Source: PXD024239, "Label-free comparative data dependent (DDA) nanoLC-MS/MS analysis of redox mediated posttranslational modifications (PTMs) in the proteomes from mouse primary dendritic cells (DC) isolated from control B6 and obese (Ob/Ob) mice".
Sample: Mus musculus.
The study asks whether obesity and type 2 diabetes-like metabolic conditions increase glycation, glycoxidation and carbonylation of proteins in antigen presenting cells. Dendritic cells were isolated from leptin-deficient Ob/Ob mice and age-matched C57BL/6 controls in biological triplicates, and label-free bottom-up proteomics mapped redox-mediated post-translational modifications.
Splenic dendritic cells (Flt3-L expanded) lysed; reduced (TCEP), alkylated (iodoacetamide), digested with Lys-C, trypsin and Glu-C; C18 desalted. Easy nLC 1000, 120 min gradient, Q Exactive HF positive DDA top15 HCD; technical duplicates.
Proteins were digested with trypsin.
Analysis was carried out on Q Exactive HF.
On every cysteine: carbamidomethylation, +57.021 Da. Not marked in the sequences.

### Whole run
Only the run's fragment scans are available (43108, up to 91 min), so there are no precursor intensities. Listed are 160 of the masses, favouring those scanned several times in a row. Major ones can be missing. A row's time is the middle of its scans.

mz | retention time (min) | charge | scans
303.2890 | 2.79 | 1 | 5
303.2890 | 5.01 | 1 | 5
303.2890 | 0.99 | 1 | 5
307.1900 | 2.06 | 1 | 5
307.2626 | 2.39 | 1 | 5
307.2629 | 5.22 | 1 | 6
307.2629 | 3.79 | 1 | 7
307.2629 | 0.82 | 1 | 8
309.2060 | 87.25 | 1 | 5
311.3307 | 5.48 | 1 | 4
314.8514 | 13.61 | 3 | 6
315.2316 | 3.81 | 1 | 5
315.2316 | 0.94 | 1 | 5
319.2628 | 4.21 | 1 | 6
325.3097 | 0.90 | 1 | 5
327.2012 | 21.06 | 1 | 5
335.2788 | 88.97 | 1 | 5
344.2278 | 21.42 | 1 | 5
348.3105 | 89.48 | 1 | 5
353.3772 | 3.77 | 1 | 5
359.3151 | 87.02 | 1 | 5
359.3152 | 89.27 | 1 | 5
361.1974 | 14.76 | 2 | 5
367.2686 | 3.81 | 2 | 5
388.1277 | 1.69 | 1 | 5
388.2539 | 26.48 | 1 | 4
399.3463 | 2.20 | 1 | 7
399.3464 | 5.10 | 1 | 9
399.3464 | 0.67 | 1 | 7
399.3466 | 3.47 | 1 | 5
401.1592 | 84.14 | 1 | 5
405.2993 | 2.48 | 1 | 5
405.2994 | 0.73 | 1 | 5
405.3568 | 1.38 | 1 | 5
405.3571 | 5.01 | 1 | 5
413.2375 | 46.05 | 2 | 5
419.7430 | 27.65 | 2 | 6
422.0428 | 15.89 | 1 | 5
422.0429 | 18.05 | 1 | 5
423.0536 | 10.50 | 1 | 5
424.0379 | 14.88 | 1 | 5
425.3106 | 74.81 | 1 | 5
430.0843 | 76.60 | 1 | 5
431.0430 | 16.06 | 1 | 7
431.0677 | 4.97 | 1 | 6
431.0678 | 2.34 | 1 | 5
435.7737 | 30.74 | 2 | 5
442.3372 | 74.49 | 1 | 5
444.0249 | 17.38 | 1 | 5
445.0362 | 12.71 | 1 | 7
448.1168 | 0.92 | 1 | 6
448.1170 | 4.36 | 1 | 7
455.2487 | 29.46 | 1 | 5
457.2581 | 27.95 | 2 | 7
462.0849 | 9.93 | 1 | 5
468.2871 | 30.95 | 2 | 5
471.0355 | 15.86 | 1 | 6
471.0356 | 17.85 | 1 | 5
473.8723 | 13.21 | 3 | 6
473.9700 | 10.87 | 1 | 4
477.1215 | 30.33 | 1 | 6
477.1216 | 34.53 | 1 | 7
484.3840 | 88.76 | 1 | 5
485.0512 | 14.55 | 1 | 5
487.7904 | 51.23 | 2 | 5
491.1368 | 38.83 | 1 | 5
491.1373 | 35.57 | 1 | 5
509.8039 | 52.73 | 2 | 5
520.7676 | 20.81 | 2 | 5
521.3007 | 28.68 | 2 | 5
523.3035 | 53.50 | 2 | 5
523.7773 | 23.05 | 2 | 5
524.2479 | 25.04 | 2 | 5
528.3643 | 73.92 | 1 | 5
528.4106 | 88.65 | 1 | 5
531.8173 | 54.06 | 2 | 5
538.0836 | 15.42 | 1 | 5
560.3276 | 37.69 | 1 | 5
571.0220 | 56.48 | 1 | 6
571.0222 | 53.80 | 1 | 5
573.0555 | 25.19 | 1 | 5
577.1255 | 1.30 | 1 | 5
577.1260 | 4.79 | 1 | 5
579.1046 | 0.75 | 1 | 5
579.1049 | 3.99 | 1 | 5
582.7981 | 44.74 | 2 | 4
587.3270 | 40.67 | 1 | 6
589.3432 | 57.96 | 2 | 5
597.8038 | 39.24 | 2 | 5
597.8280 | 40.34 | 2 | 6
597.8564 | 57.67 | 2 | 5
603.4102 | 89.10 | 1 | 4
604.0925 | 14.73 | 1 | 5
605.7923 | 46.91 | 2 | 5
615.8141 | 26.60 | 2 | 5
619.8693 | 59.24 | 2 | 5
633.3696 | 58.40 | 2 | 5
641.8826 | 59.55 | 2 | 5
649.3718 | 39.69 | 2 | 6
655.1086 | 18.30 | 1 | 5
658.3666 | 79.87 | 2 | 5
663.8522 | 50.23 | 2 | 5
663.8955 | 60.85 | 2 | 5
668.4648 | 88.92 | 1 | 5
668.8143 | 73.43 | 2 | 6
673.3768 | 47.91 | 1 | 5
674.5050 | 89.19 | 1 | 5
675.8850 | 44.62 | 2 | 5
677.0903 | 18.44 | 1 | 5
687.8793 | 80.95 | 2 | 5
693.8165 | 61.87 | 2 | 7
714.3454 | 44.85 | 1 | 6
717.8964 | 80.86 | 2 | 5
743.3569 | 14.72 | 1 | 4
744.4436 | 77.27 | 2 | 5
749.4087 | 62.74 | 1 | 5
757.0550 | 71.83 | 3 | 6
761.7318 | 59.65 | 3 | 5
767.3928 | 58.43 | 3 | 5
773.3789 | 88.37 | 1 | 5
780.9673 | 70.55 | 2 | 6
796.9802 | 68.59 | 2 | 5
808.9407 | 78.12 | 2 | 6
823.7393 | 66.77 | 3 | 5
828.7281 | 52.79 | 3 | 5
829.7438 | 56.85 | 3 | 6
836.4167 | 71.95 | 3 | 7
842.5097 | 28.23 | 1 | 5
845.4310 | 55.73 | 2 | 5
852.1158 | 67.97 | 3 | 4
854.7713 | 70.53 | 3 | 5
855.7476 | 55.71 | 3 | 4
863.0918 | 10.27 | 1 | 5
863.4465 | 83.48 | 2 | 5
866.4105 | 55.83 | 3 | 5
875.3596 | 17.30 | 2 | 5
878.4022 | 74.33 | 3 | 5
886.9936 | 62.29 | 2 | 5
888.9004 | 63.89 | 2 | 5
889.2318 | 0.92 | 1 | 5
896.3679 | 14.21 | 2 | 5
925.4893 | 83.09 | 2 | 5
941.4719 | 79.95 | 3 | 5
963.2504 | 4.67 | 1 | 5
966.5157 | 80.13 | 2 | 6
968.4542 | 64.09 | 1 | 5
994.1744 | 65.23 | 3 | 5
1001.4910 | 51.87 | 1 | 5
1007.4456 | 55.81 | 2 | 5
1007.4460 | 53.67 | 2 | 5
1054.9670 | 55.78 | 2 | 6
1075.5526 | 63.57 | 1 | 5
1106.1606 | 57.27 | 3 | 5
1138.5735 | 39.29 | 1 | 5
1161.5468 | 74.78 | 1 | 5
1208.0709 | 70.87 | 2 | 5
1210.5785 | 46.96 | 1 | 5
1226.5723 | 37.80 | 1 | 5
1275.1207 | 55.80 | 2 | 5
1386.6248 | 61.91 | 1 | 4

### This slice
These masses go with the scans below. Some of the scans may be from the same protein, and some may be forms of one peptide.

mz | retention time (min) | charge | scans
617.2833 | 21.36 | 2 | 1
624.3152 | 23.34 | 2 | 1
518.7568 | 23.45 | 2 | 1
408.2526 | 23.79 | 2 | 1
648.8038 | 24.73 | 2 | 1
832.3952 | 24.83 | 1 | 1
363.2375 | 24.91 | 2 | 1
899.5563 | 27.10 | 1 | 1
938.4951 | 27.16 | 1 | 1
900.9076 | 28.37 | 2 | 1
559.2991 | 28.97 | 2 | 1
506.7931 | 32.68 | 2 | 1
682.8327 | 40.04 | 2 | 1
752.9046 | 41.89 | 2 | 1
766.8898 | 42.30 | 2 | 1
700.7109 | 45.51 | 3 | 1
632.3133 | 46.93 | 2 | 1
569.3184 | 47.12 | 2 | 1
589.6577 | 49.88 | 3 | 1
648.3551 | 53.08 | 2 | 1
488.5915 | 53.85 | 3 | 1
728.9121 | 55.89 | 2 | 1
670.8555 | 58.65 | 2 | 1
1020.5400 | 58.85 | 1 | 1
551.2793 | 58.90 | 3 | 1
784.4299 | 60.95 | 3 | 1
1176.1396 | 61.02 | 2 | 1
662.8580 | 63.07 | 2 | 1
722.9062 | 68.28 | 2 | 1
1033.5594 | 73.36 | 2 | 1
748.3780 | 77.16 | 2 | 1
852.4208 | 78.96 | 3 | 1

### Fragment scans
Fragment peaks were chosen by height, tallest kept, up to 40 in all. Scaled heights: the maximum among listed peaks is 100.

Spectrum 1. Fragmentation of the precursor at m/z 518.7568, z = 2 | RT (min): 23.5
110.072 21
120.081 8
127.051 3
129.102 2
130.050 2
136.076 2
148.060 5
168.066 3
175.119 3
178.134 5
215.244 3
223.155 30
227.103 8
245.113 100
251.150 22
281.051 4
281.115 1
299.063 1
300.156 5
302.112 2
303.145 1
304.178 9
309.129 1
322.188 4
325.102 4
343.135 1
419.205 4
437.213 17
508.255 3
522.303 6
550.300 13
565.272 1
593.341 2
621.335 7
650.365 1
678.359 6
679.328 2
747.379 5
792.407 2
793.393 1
Leading candidate: HIADLAGNPE, 0.99
Peak identities:
148.060 → y1
245.113 → y2
251.150 → b2
322.188 → b3
437.213 → b4
550.300 → b5
621.335 → b6
678.359 → b7
792.407 → b8
130.050 → y1-H2O
227.103 → y2-H2O
304.178 → b3-H2O
419.205 → b4-H2O
223.155 → a2
522.303 → a5
593.341 → a6
650.365 → a7
300.156 → int. IAD
110.072 → imm H

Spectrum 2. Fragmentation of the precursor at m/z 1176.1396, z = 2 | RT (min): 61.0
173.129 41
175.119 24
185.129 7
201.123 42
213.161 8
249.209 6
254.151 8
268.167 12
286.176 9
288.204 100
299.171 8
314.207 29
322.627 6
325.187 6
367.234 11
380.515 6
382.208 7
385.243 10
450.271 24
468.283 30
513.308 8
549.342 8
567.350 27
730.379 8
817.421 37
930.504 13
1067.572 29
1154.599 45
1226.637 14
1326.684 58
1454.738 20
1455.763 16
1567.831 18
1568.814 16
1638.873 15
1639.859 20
Leading candidate: TVLATVQALQTASHLSQQADLR, 0.99
Peak identities:
175.119 → y1
288.204 → y2
730.379 → y6
817.421 → y7
930.504 → y8
1067.572 → y9
1154.599 → y10
1326.684 → y12
1454.738 → y13
1567.831 → y14
1638.873 → y15
201.123 → b2
314.207 → b3
385.243 → b4
367.234 → b4-H2O
468.283 → b5-H2O
567.350 → b6-H2O
173.129 → a2
185.129 → int. LA
213.161 → int. VL
268.167 → int. LAT-H2O
286.176 → int. LAT
299.171 → int. VQA

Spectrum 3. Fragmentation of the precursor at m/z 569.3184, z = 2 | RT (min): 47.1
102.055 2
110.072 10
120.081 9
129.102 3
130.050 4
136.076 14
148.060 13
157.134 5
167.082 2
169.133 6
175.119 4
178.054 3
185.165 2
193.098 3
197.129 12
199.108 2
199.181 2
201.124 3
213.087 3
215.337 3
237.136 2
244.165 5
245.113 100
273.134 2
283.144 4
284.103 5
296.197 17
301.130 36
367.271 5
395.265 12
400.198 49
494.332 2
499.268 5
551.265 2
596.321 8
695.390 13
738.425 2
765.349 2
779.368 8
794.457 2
Leading candidate: YHVPVVVVPE, 0.99
Peak identities:
148.060 → y1
245.113 → y2
301.130 → b2
400.198 → b3
596.321 → b5
695.390 → b6
794.457 → b7
130.050 → y1-H2O
273.134 → a2
169.133 → int. VP-CO
197.129 → int. VP
237.136 → int. HV
296.197 → int. VPV
395.265 → int. VPVV
494.332 → int. PVVVV
102.055 → imm E
110.072 → imm H
136.076 → imm Y

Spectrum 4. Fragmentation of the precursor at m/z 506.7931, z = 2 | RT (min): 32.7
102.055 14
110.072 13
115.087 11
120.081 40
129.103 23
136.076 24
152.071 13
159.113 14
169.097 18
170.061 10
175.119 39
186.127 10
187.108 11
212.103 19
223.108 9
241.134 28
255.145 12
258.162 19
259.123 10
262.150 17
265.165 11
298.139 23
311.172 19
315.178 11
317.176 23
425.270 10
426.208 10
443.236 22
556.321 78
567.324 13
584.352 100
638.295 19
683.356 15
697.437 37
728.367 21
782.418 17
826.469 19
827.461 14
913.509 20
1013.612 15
Leading candidate: VSELPNVVR, 0.99
Peak identities:
175.119 → y1
584.352 → y5
697.437 → y6
913.509 → y8
187.108 → b2
567.324 → y5-NH3
169.097 → b2-H2O
298.139 → b3-H2O
159.113 → a2
311.172 → int. PNV
102.055 → imm E

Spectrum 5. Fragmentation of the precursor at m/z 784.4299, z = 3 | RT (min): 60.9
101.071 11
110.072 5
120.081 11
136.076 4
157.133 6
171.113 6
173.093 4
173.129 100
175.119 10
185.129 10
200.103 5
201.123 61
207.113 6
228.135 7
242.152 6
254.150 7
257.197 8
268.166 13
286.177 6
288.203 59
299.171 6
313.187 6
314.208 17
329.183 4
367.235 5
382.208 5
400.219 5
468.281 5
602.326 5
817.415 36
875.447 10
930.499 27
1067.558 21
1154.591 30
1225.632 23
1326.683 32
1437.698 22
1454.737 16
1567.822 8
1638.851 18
Same neutral mass as scan 2, in a different charge state and at about the same time. Shared peaks include scan 2's y7, y8, y9, y10, y12, y13, y14 and y15.
Leading candidate: TVLATVQALQTASHLSQQADLR, 0.99
Peak identities:
175.119 → y1
288.203 → y2
602.326 → y5
817.415 → y7
930.499 → y8
1067.558 → y9
1154.591 → y10
1225.632 → y11
1326.683 → y12
1454.737 → y13
1567.822 → y14
1638.851 → y15
201.123 → b2
314.208 → b3
1437.698 → y13-NH3
875.447 → y16-NH3++
367.235 → b4-H2O
468.281 → b5-H2O
173.129 → a2
157.133 → int. LA-CO
173.093 → int. AT
185.129 → int. LA
200.103 → int. QA
228.135 → int. VQ
242.152 → int. LQ
268.166 → int. LAT-H2O
286.177 → int. LAT
299.171 → int. VQA
313.187 → int. QAL
329.183 → int. TVQ
400.219 → int. ATVQ
101.071 → imm Q
110.072 → imm H

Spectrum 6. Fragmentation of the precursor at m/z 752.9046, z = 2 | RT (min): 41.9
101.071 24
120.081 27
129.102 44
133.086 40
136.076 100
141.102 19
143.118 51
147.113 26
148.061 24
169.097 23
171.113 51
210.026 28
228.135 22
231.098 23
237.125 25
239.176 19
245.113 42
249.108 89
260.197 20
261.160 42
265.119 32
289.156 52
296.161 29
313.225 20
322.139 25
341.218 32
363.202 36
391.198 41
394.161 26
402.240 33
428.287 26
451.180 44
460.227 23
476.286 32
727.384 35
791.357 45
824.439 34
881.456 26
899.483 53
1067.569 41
Leading candidate: AAPPTPAPDDLAQLK, 0.90
Peak identities:
147.113 → y1
260.197 → y2
899.483 → y8
1067.569 → y10
129.102 → y1-H2O
881.456 → y8-H2O
101.071 → imm Q

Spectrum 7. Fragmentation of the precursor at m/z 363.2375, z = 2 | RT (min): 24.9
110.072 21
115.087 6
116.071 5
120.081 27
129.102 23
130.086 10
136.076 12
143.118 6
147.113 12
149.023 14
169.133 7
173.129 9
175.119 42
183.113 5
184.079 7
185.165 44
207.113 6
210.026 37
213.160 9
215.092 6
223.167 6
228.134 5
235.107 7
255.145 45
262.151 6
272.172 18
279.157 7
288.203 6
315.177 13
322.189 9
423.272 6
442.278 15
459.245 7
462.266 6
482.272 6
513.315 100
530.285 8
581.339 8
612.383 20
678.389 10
Leading candidate: IVAGIPR, 0.98
Peak identities:
175.119 → y1
272.172 → y2
442.278 → y4
513.315 → y5
612.383 → y6
213.160 → b2
255.145 → y2-NH3
185.165 → a2
228.134 → int. VAG

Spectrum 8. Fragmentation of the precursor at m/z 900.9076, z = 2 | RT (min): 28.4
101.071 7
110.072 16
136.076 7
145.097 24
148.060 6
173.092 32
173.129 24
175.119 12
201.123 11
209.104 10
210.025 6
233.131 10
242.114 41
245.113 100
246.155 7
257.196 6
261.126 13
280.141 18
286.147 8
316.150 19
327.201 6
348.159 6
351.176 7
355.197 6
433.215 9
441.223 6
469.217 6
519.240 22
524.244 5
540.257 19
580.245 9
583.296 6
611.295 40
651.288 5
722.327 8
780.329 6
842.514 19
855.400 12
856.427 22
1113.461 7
Leading candidate: TASIDSNQEPYAHAAPE, 0.90
Peak identities:
148.060 → y1
245.113 → y2
316.150 → y3
524.244 → y5
855.400 → y8
173.092 → b2
242.114 → b3-H2O
355.197 → b4-H2O
145.097 → a2
173.129 → int. SI-CO
201.123 → int. SI
209.104 → int. AH
280.141 → int. AHA
351.176 → int. AHAA
469.217 → int. PYAH
540.257 → int. PYAHA
611.295 → int. PYAHAA
101.071 → imm Q
110.072 → imm H
136.076 → imm Y

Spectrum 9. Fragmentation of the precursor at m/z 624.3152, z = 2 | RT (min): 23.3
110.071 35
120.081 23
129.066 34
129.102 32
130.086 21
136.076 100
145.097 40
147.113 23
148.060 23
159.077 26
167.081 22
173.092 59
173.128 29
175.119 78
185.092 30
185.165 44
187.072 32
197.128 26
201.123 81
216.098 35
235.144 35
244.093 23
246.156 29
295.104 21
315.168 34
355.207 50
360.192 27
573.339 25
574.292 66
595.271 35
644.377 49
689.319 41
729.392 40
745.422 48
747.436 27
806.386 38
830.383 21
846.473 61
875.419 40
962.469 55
Leading candidate: TALSSVDAAQRE, 0.95
Peak identities:
148.060 → y1
574.292 → y5
689.319 → y6
875.419 → y8
173.092 → b2
145.097 → a2

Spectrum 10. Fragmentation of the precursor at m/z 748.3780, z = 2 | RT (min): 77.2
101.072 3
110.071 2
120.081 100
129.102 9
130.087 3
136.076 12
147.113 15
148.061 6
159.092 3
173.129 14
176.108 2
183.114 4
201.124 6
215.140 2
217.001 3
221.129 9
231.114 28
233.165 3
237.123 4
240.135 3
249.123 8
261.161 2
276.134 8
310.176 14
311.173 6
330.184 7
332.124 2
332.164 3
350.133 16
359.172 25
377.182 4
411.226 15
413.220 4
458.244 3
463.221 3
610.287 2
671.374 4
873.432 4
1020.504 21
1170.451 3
Leading candidate: GAFTVFSDFLTYK, 0.99
Peak identities:
147.113 → y1
310.176 → y2
411.226 → y3
671.374 → y5
873.432 → y7
1020.504 → y8
276.134 → b3
377.182 → b4
129.102 → y1-H2O
130.087 → y1-NH3
359.172 → b4-H2O
458.244 → b5-H2O
101.072 → a2
173.129 → int. TV-CO
183.114 → int. TV-H2O
201.124 → int. TV
215.140 → int. LT
221.129 → int. FT-CO
231.114 → int. FT-H2O
233.165 → int. FL-CO
249.123 → int. FT
261.161 → int. FL
332.124 → int. FSD-H2O
350.133 → int. FSD
463.221 → int. SDFL
120.081 → imm F
136.076 → imm Y

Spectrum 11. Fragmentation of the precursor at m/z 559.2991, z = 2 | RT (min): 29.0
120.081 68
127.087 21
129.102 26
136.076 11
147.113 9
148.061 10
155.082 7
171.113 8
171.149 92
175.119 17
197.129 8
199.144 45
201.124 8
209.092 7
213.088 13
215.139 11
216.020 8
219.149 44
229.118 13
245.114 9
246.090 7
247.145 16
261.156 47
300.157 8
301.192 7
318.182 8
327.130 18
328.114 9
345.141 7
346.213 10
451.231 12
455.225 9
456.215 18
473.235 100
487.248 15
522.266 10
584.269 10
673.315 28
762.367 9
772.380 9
Leading candidate: VVFVAEPDNK, 0.99
Peak identities:
147.113 → y1
261.156 → y2
473.235 → y4
673.315 → y6
772.380 → y7
199.144 → b2
346.213 → b3
129.102 → y1-H2O
455.225 → y4-H2O
584.269 → y5-H2O
171.149 → a2
171.113 → int. VA
213.088 → int. PD
219.149 → int. VF-CO
247.145 → int. VF
300.157 → int. VAE
318.182 → int. FVA
327.130 → int. PDN
120.081 → imm F

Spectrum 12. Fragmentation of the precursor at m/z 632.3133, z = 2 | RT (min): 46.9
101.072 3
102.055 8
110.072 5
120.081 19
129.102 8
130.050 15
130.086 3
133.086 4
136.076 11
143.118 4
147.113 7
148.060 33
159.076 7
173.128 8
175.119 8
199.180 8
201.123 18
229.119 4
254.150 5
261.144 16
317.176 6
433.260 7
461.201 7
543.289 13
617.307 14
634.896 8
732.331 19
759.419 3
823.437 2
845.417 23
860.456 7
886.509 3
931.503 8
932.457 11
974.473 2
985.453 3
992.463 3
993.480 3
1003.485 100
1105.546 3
Leading candidate: ASLDRPFTDLE, 0.99
Peak identities:
148.060 → y1
261.144 → y2
992.463 → y8
1105.546 → y9
159.076 → b2
543.289 → b5
1003.485 → b9
130.050 → y1-H2O
254.150 → b3-H2O
173.128 → int. SL-CO
201.123 → int. SL
229.119 → int. LD
461.201 → int. PFTD
102.055 → imm E
120.081 → imm F

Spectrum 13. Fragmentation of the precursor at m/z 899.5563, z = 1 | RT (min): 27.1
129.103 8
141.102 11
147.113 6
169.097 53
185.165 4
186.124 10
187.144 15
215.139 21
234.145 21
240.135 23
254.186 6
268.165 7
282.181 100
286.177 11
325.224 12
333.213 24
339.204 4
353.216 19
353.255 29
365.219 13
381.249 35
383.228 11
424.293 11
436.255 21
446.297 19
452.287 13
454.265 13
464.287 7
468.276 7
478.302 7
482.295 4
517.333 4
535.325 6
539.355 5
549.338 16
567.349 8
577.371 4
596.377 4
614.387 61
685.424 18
Leading candidate: TIAPALVSK, 0.99
Peak identities:
147.113 → y1
234.145 → y2
333.213 → y3
446.297 → y4
517.333 → y5
614.387 → y6
685.424 → y7
215.139 → b2
286.177 → b3
383.228 → b4
454.265 → b5
567.349 → b6
129.103 → y1-H2O
596.377 → y6-H2O
365.219 → b4-H2O
436.255 → b5-H2O
549.338 → b6-H2O
187.144 → a2
539.355 → a6
141.102 → int. AP-CO
169.097 → int. AP
240.135 → int. APA
282.181 → int. IAP
353.216 → int. IAPA
381.249 → int. PALV

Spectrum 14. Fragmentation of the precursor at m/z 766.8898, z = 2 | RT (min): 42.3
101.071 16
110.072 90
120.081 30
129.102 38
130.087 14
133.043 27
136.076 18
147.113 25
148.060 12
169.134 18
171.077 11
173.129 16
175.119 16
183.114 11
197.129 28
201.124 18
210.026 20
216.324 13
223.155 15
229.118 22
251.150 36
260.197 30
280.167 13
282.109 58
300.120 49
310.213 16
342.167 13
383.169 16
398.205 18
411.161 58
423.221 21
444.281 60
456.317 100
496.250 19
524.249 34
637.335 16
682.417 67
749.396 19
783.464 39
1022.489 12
Leading candidate: IDCTM(ox)LTPEPVLK, 0.99
Peak identities:
147.113 → y1
260.197 → y2
456.317 → y4
682.417 → y6
783.464 → y7
229.118 → b2
129.102 → y1-H2O
130.087 → y1-NH3
201.124 → a2
310.213 → int. PVL
423.221 → int. PEPV
133.043 → imm C(cam)

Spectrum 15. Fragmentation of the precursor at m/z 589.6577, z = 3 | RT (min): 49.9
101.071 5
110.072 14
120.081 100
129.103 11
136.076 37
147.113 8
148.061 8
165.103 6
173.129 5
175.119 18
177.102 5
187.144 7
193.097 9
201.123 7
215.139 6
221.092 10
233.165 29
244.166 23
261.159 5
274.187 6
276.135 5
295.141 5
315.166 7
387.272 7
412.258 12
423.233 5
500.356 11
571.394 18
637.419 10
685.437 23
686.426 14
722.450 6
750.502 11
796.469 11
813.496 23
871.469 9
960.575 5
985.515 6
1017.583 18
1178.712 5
Leading candidate: FITLAHVNPQSFPAPK, 0.90
Peak identities:
147.113 → y1
244.166 → y2
412.258 → y4
871.469 → y8
985.515 → y9
261.159 → b2
129.103 → y1-H2O
315.166 → y6-NH3++
233.165 → a2
187.144 → int. IT-CO
215.139 → int. IT
423.233 → int. TLAH
101.071 → imm Q
110.072 → imm H
120.081 → imm F

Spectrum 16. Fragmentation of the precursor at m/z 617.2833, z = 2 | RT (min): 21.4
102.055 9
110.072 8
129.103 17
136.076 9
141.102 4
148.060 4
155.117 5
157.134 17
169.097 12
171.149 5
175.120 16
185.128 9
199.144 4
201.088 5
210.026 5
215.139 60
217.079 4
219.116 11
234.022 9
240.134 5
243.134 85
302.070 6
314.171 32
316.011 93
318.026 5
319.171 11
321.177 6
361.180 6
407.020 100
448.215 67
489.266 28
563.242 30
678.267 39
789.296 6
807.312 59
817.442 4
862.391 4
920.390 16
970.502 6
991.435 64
Leading candidate: LEAIEDDSGRE, 0.99
Peak identities:
148.060 → y1
361.180 → y3
448.215 → y4
563.242 → y5
678.267 → y6
807.312 → y7
920.390 → y8
991.435 → y9
243.134 → b2
314.171 → b3
789.296 → y7-H2O
215.139 → a2
157.134 → int. AI-CO
185.128 → int. AI
201.088 → int. EA
102.055 → imm E

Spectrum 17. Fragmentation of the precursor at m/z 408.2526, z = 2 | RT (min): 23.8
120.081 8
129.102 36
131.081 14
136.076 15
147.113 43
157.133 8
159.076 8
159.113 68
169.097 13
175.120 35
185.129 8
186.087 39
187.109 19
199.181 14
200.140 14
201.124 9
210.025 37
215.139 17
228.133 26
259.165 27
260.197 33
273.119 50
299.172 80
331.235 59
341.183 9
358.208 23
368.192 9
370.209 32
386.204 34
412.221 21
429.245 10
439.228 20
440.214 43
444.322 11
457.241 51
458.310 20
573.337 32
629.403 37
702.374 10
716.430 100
Leading candidate: VSANIAIK, 0.99
Peak identities:
147.113 → y1
260.197 → y2
331.235 → y3
444.322 → y4
629.403 → y6
716.430 → y7
187.109 → b2
129.102 → y1-H2O
169.097 → b2-H2O
159.113 → a2
273.119 → int. SAN
299.172 → int. ANI
370.209 → int. ANIA
386.204 → int. SANI

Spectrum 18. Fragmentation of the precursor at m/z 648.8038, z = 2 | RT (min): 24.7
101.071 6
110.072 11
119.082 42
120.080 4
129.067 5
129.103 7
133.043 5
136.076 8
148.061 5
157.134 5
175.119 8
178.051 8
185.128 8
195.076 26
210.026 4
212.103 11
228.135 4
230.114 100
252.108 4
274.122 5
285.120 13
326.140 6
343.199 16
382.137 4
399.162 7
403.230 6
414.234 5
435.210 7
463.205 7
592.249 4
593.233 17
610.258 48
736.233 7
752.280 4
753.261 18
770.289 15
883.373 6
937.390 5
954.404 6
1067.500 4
Leading candidate: TQIAICPNNHE, 0.99
Peak identities:
148.061 → y1
285.120 → y2
399.162 → y3
610.258 → y5
770.289 → y6
883.373 → y7
954.404 → y8
1067.500 → y9
230.114 → b2
343.199 → b3
414.234 → b4
382.137 → y3-NH3
592.249 → y5-H2O
593.233 → y5-NH3
752.280 → y6-H2O
753.261 → y6-NH3
937.390 → y8-NH3
212.103 → b2-H2O
157.134 → int. IA-CO
185.128 → int. IA
252.108 → int. NH
274.122 → int. IC
463.205 → int. PNNH
101.071 → imm Q
110.072 → imm H
133.043 → imm C(cam)

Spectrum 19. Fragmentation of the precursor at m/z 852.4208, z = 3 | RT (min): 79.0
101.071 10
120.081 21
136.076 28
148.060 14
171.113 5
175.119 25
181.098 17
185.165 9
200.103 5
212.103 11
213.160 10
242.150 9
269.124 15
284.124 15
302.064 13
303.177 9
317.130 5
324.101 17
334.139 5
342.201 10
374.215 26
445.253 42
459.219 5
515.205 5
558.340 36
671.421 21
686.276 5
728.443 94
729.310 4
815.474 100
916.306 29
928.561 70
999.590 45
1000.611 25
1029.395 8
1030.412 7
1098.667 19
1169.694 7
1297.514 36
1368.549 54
Leading candidate: YCTFNDDIQGTAAVALSGLLAAQR, 0.99
Peak identities:
175.119 → y1
303.177 → y2
374.215 → y3
445.253 → y4
558.340 → y5
671.421 → y6
728.443 → y7
815.474 → y8
928.561 → y9
999.590 → y10
1098.667 → y11
1169.694 → y12
324.101 → b2
916.306 → b7
1029.395 → b8
1297.514 → b11-H2O
1368.549 → b12-H2O
171.113 → int. AV
200.103 → int. AQ
242.150 → int. IQ
101.071 → imm Q
120.081 → imm F
136.076 → imm Y

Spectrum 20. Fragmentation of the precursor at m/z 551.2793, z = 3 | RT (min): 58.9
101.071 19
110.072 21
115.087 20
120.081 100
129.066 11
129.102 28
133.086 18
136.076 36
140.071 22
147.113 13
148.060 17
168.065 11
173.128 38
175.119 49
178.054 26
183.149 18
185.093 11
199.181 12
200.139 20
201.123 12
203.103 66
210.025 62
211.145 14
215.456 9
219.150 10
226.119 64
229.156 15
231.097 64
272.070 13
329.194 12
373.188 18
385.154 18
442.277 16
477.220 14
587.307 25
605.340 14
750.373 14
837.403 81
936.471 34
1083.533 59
Leading candidate: TELPQFVSYFQHR, 0.99
Peak identities:
175.119 → y1
587.307 → y4
750.373 → y5
837.403 → y6
936.471 → y7
1083.533 → y8
231.097 → b2
203.103 → a2
183.149 → int. LP-CO
211.145 → int. LP
226.119 → int. PQ
373.188 → int. PQF
101.071 → imm Q
110.072 → imm H
120.081 → imm F
136.076 → imm Y

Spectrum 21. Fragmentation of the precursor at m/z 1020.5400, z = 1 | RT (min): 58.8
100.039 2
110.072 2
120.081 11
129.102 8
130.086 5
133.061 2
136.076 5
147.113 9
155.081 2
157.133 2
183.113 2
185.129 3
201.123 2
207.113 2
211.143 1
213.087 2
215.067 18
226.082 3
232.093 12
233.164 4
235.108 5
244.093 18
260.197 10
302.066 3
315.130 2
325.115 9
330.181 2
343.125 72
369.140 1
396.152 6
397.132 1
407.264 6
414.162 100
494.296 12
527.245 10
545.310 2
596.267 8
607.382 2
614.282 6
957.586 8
Leading candidate: (ac)-GDQALSFLK, 0.99
Peak identities:
147.113 → y1
260.197 → y2
407.264 → y3
494.296 → y4
607.382 → y5
100.039 → b1
215.067 → b2
343.125 → b3
414.162 → b4
527.245 → b5
614.282 → b6
129.102 → y1-H2O
396.152 → b4-H2O
397.132 → b4-NH3
596.267 → b6-H2O
315.130 → a3
157.133 → int. AL-CO
183.113 → int. LS-H2O
185.129 → int. AL
201.123 → int. LS
207.113 → int. SF-CO
235.108 → int. SF
244.093 → int. DQ
120.081 → imm F

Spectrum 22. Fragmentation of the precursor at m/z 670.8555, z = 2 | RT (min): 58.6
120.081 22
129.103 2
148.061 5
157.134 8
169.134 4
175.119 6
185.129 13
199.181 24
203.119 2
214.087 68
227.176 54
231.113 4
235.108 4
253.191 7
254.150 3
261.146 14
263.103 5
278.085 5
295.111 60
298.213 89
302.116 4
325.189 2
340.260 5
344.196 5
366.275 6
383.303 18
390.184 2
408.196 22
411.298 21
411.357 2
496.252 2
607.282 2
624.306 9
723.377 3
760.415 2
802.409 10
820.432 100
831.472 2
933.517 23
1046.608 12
Leading candidate: FM(ox)ILPVGASSFR, 0.99
Peak identities:
175.119 → y1
496.252 → y4
624.306 → y6
723.377 → y7
820.432 → y8
933.517 → y9
1046.608 → y10
295.111 → b2
408.196 → b3
607.282 → y6-NH3
231.113 → b2-CH4SO
344.196 → b3-CH4SO
390.184 → b3-H2O
199.181 → int. IL-CO
227.176 → int. IL
235.108 → int. SF
254.150 → int. PVG
325.189 → int. PVGA
120.081 → imm F

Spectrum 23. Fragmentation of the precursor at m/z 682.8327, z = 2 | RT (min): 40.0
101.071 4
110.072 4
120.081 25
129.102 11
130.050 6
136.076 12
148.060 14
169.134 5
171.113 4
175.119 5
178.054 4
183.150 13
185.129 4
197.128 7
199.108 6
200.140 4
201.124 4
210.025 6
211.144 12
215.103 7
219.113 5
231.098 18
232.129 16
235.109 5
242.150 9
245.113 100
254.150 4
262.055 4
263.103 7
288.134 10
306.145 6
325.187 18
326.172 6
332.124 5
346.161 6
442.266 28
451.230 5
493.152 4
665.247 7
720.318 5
Leading candidate: FDDDKVSIVTPE, 0.99
Peak identities:
148.060 → y1
245.113 → y2
346.161 → y3
263.103 → b2
493.152 → b4
720.318 → b6
130.050 → y1-H2O
235.109 → a2
171.113 → int. TP-CO
199.108 → int. TP
201.124 → int. SI
120.081 → imm F

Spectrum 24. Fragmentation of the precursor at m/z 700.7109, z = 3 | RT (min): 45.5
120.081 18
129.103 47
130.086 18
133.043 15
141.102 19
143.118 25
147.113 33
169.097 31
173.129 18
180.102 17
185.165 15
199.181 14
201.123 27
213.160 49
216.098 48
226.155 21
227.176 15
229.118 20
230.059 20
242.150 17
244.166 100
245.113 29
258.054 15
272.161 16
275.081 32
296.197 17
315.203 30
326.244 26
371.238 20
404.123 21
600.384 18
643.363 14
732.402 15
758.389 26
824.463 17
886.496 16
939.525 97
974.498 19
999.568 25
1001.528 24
Leading candidate: VGITNVDLSTVDKDQSIAPK, 0.90
Peak identities:
147.113 → y1
244.166 → y2
315.203 → y3
886.496 → y8
1001.528 → y9
130.086 → y1-NH3
226.155 → y2-H2O
129.103 → a2
272.161 → int. GIT

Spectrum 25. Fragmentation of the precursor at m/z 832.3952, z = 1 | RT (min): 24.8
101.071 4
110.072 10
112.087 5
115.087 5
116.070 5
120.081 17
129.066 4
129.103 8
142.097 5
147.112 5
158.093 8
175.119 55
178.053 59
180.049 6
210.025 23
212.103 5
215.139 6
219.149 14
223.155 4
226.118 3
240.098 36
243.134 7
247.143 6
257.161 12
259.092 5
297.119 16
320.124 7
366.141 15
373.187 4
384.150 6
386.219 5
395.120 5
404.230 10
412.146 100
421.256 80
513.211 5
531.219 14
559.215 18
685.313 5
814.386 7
Leading candidate: (pyro)-QQGDFVR, 0.99
Peak identities:
175.119 → y1
421.256 → y3
240.098 → b2
297.119 → b3
412.146 → b4
559.215 → b5
395.120 → b4-NH3
212.103 → a2
384.150 → a4
531.219 → a5
814.386 → prec-H2O
219.149 → int. FV-CO
247.143 → int. FV
320.124 → int. GDF
101.071 → imm Q
112.087 → imm R-NH3
120.081 → imm F

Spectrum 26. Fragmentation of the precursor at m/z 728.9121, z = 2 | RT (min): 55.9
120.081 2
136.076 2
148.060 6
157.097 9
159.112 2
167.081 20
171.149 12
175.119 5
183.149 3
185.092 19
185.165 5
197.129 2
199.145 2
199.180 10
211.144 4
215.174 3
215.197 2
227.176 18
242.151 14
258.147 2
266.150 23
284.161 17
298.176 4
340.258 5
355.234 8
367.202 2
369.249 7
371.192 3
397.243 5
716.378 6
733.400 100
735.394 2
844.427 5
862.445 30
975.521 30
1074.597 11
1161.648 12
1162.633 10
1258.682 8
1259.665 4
Leading candidate: VVPSVIEPSFGLGR, 0.99
Peak identities:
175.119 → y1
733.400 → y7
367.202 → y7++
862.445 → y8
975.521 → y9
1074.597 → y10
1258.682 → y12
199.145 → b2
716.378 → y7-NH3
844.427 → y8-H2O
171.149 → a2
157.097 → int. PS-CO
167.081 → int. PS-H2O
185.092 → int. PS
197.129 → int. VP
266.150 → int. VPS-H2O
284.161 → int. VPS
397.243 → int. PSVI
120.081 → imm F

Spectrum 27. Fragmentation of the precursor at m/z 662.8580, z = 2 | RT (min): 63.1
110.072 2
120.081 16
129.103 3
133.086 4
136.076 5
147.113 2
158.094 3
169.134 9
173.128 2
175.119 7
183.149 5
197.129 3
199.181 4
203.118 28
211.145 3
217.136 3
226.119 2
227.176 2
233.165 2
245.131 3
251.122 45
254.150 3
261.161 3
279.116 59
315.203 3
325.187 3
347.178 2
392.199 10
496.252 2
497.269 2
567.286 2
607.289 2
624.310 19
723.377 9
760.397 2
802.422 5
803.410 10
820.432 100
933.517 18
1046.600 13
Against scan 22, the neutral mass is about 16.00 Da lighter. Shared peaks include scan 22's y1, y4, y6, y7, y8, y9 and y10. Moved by the same mass: that scan's b2 to 279.116, b3 to 392.199.
Leading candidate: FMILPVGASSFR, 0.99
Peak identities:
175.119 → y1
496.252 → y4
567.286 → y5
624.310 → y6
723.377 → y7
820.432 → y8
933.517 → y9
1046.600 → y10
279.116 → b2
392.199 → b3
158.094 → y1-NH3
607.289 → y6-NH3
802.422 → y8-H2O
803.410 → y8-NH3
251.122 → a2
169.134 → int. PV-CO
183.149 → int. LP-CO
197.129 → int. PV
199.181 → int. IL-CO
211.145 → int. LP
217.136 → int. MI-CO
227.176 → int. IL
245.131 → int. MI
254.150 → int. PVG
325.187 → int. PVGA
120.081 → imm F

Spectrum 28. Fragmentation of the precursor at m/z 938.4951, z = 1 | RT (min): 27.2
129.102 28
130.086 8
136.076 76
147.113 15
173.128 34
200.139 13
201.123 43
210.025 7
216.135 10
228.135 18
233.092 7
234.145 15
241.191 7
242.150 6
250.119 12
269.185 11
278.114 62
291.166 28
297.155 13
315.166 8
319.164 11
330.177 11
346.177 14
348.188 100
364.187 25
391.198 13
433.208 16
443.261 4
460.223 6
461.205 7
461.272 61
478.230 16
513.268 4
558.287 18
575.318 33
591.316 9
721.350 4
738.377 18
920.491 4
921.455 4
Leading candidate: SLYNLGGSK, 0.99
Peak identities:
147.113 → y1
234.145 → y2
291.166 → y3
348.188 → y4
461.272 → y5
575.318 → y6
738.377 → y7
201.123 → b2
364.187 → b3
478.230 → b4
591.316 → b5
129.102 → y1-H2O
216.135 → y2-H2O
330.177 → y4-H2O
443.261 → y5-H2O
558.287 → y6-NH3
721.350 → y7-NH3
460.223 → b4-H2O
461.205 → b4-NH3
173.128 → a2
920.491 → prec-H2O
200.139 → int. NL-CO
228.135 → int. NL
250.119 → int. YN-CO
278.114 → int. YN
315.166 → int. LGGS
391.198 → int. LYN
136.076 → imm Y

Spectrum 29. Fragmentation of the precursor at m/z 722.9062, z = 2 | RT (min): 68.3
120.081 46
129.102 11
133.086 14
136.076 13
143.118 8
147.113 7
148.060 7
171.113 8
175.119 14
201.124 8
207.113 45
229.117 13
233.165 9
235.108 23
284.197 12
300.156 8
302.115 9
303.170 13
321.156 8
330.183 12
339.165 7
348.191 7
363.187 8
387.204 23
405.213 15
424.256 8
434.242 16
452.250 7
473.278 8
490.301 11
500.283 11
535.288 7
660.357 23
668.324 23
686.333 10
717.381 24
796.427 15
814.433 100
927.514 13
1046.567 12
Leading candidate: SFLGLLPGPSLTDK, 0.99
Peak identities:
147.113 → y1
363.187 → y3
660.357 → y6
717.381 → y7
814.433 → y8
927.514 → y9
235.108 → b2
348.191 → b3
405.213 → b4
129.102 → y1-H2O
796.427 → y8-H2O
330.183 → b3-H2O
387.204 → b4-H2O
500.283 → b5-H2O
207.113 → a2
143.118 → int. LG-CO
171.113 → int. LG
201.124 → int. SL
284.197 → int. LGL
339.165 → int. PGPS
452.250 → int. PGPSL
120.081 → imm F

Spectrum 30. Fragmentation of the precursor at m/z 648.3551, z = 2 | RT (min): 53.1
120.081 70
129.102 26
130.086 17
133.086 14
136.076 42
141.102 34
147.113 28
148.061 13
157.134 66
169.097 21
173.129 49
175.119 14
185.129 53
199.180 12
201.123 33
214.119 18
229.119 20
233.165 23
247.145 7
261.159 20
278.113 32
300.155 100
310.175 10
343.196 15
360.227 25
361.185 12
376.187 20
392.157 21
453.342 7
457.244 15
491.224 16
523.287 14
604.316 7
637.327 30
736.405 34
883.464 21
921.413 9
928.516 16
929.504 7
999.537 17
Leading candidate: LADLFVNYNVK, 0.99
Peak identities:
147.113 → y1
360.227 → y3
523.287 → y4
637.327 → y5
736.405 → y6
883.464 → y7
185.129 → b2
300.155 → b3
129.102 → y1-H2O
130.086 → y1-NH3
343.196 → y3-NH3
157.134 → a2
201.123 → int. DL-CO
214.119 → int. VN
229.119 → int. DL
233.165 → int. LF-CO
247.145 → int. FV
261.159 → int. LF
278.113 → int. NY
361.185 → int. FVN
376.187 → int. DLF
392.157 → int. NYN
491.224 → int. VNYN
120.081 → imm F
136.076 → imm Y

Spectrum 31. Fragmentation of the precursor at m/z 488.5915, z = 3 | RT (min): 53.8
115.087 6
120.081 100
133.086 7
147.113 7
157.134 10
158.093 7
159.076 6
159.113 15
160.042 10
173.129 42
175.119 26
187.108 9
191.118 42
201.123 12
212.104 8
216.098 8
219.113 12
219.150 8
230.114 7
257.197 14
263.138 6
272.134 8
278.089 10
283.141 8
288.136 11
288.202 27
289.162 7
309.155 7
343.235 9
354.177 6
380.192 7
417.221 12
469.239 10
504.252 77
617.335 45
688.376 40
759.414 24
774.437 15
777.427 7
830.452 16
Leading candidate: AFSVASAAAALSQNR, 0.99
Peak identities:
175.119 → y1
289.162 → y2
417.221 → y3
504.252 → y4
617.335 → y5
688.376 → y6
759.414 → y7
830.452 → y8
219.113 → b2
158.093 → y1-NH3
272.134 → y2-NH3
288.136 → b3-H2O
191.118 → a2
159.076 → int. AS
159.113 → int. SV-CO
173.129 → int. LS-CO
187.108 → int. SV
201.123 → int. LS
212.104 → int. ASA-H2O
216.098 → int. SQ
230.114 → int. ASA
120.081 → imm F

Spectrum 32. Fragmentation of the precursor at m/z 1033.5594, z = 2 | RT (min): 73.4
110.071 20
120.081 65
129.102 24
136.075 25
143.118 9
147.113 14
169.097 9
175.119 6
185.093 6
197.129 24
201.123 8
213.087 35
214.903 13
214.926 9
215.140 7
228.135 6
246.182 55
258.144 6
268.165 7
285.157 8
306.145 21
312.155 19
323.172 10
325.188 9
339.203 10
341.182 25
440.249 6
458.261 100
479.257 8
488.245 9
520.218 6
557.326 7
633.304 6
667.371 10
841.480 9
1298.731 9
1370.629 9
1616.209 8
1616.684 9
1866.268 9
Leading candidate: SAFYSIVGLSSLGVQVPDVK, 0.90
Peak identities:
147.113 → y1
246.182 → y2
458.261 → y4
557.326 → y5
841.480 → y8
1298.731 → y13
306.145 → b3
129.102 → y1-H2O
440.249 → y4-H2O
185.093 → int. PD-CO
197.129 → int. VP
201.123 → int. SI
213.087 → int. PD
228.135 → int. VQ
258.144 → int. GLS
285.157 → int. GVQ
312.155 → int. VPD
325.188 → int. QVP
120.081 → imm F
136.075 → imm Y

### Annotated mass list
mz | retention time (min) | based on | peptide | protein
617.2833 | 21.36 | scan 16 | LEAIEDDSGRE | Usp14
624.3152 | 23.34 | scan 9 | TALSSVDAAQRE | Polr1a
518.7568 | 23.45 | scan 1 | HIADLAGNPE | Eno1
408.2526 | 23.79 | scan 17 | VSANIAIK | Me2
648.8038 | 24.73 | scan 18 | TQIAICPNNHE | Arpc1b
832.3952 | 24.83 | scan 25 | (pyro)-QQGDFVR | Gars1
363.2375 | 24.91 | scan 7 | IVAGIPR | Ctsb (or a close relative)
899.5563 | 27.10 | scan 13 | TIAPALVSK | Eno1
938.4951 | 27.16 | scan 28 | SLYNLGGSK | KRT5 of Homo sapiens (or a close relative), a contaminant
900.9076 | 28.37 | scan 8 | TASIDSNQEPYAHAAPE | Me2
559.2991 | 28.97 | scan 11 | VVFVAEPDNK | Rpn2
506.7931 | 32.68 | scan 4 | VSELPNVVR | Gars1
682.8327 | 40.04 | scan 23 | FDDDKVSIVTPE | Usp14
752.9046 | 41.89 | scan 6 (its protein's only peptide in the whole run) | AAPPTPAPDDLAQLK | Mtdh (rests on one peptide)
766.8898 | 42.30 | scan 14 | IDCTM(ox)LTPEPVLK | Gars1
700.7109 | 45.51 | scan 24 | VGITNVDLSTVDKDQSIAPK | Rpn2
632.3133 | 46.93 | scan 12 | ASLDRPFTDLE | Rpn2
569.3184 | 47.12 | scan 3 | YHVPVVVVPE | Rpn2
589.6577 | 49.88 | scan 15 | FITLAHVNPQSFPAPK | Papola (or a close relative)
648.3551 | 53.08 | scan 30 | LADLFVNYNVK | Gars1
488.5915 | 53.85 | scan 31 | AFSVASAAAALSQNR | Rpn2
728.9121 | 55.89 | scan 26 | VVPSVIEPSFGLGR | Gars1
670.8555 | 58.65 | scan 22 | FM(ox)ILPVGASSFR | Eno1
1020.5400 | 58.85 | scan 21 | (ac)-GDQALSFLK | Slc25a4
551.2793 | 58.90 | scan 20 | TELPQFVSYFQHR | Ttll12
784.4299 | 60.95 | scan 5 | TVLATVQALQTASHLSQQADLR | Rpn2
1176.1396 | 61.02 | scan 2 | TVLATVQALQTASHLSQQADLR | Rpn2
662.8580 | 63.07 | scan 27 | FMILPVGASSFR | Eno1
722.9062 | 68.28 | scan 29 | SFLGLLPGPSLTDK | Polr1a
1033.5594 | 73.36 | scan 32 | SAFYSIVGLSSLGVQVPDVK | Rpn2
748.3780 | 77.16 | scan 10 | GAFTVFSDFLTYK | Ctsb
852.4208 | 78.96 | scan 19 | YCTFNDDIQGTAAVALSGLLAAQR | Me2

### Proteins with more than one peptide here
- Scans 1, 13, 22 and 27: 3 peptides of Alpha-enolase (Eno1, P17182). These scans cover residues 72-80, 133-142 and 168-179 of its 434 residues.
- Scans 2, 3, 5, 11, 12, 24, 31 and 32: 7 peptides of Dolichyl-diphosphooligosaccharide--protein glycosyltransferase subunit 2 (Rpn2, Q9DBG6). These scans cover residues 39-69, 157-178, 252-276, 373-392 and 447-456 of its 631 residues.
- Scans 4, 14, 25, 26 and 30: 5 peptides of Glycine--tRNA ligase (Gars1, Q9CZD3). These scans cover residues 63-69, 168-180, 244-254, 560-573 and 689-697 of its 729 residues.
- Scans 7 and 10: 2 peptides of Cathepsin B (Ctsb, P10605). These scans cover residues 251-263 and 325-331 of its 339 residues. 1 of the peptides could also come from a close relative.
- Scans 8, 17 and 19: 3 peptides of NAD-dependent malic enzyme, mitochondrial (Me2, Q99KE1). These scans cover residues 273-296, 355-371 and 522-529 of its 589 residues.
- Scans 9 and 29: 2 peptides of DNA-directed RNA polymerase I subunit RPA1 (Polr1a, O35134). These scans cover residues 380-393 and 512-523 of its 1717 residues.
- Scans 16 and 23: 2 peptides of Ubiquitin carboxyl-terminal hydrolase 14 (Usp14, Q9JMA1). These scans cover residues 215-225 and 449-460 of its 493 residues.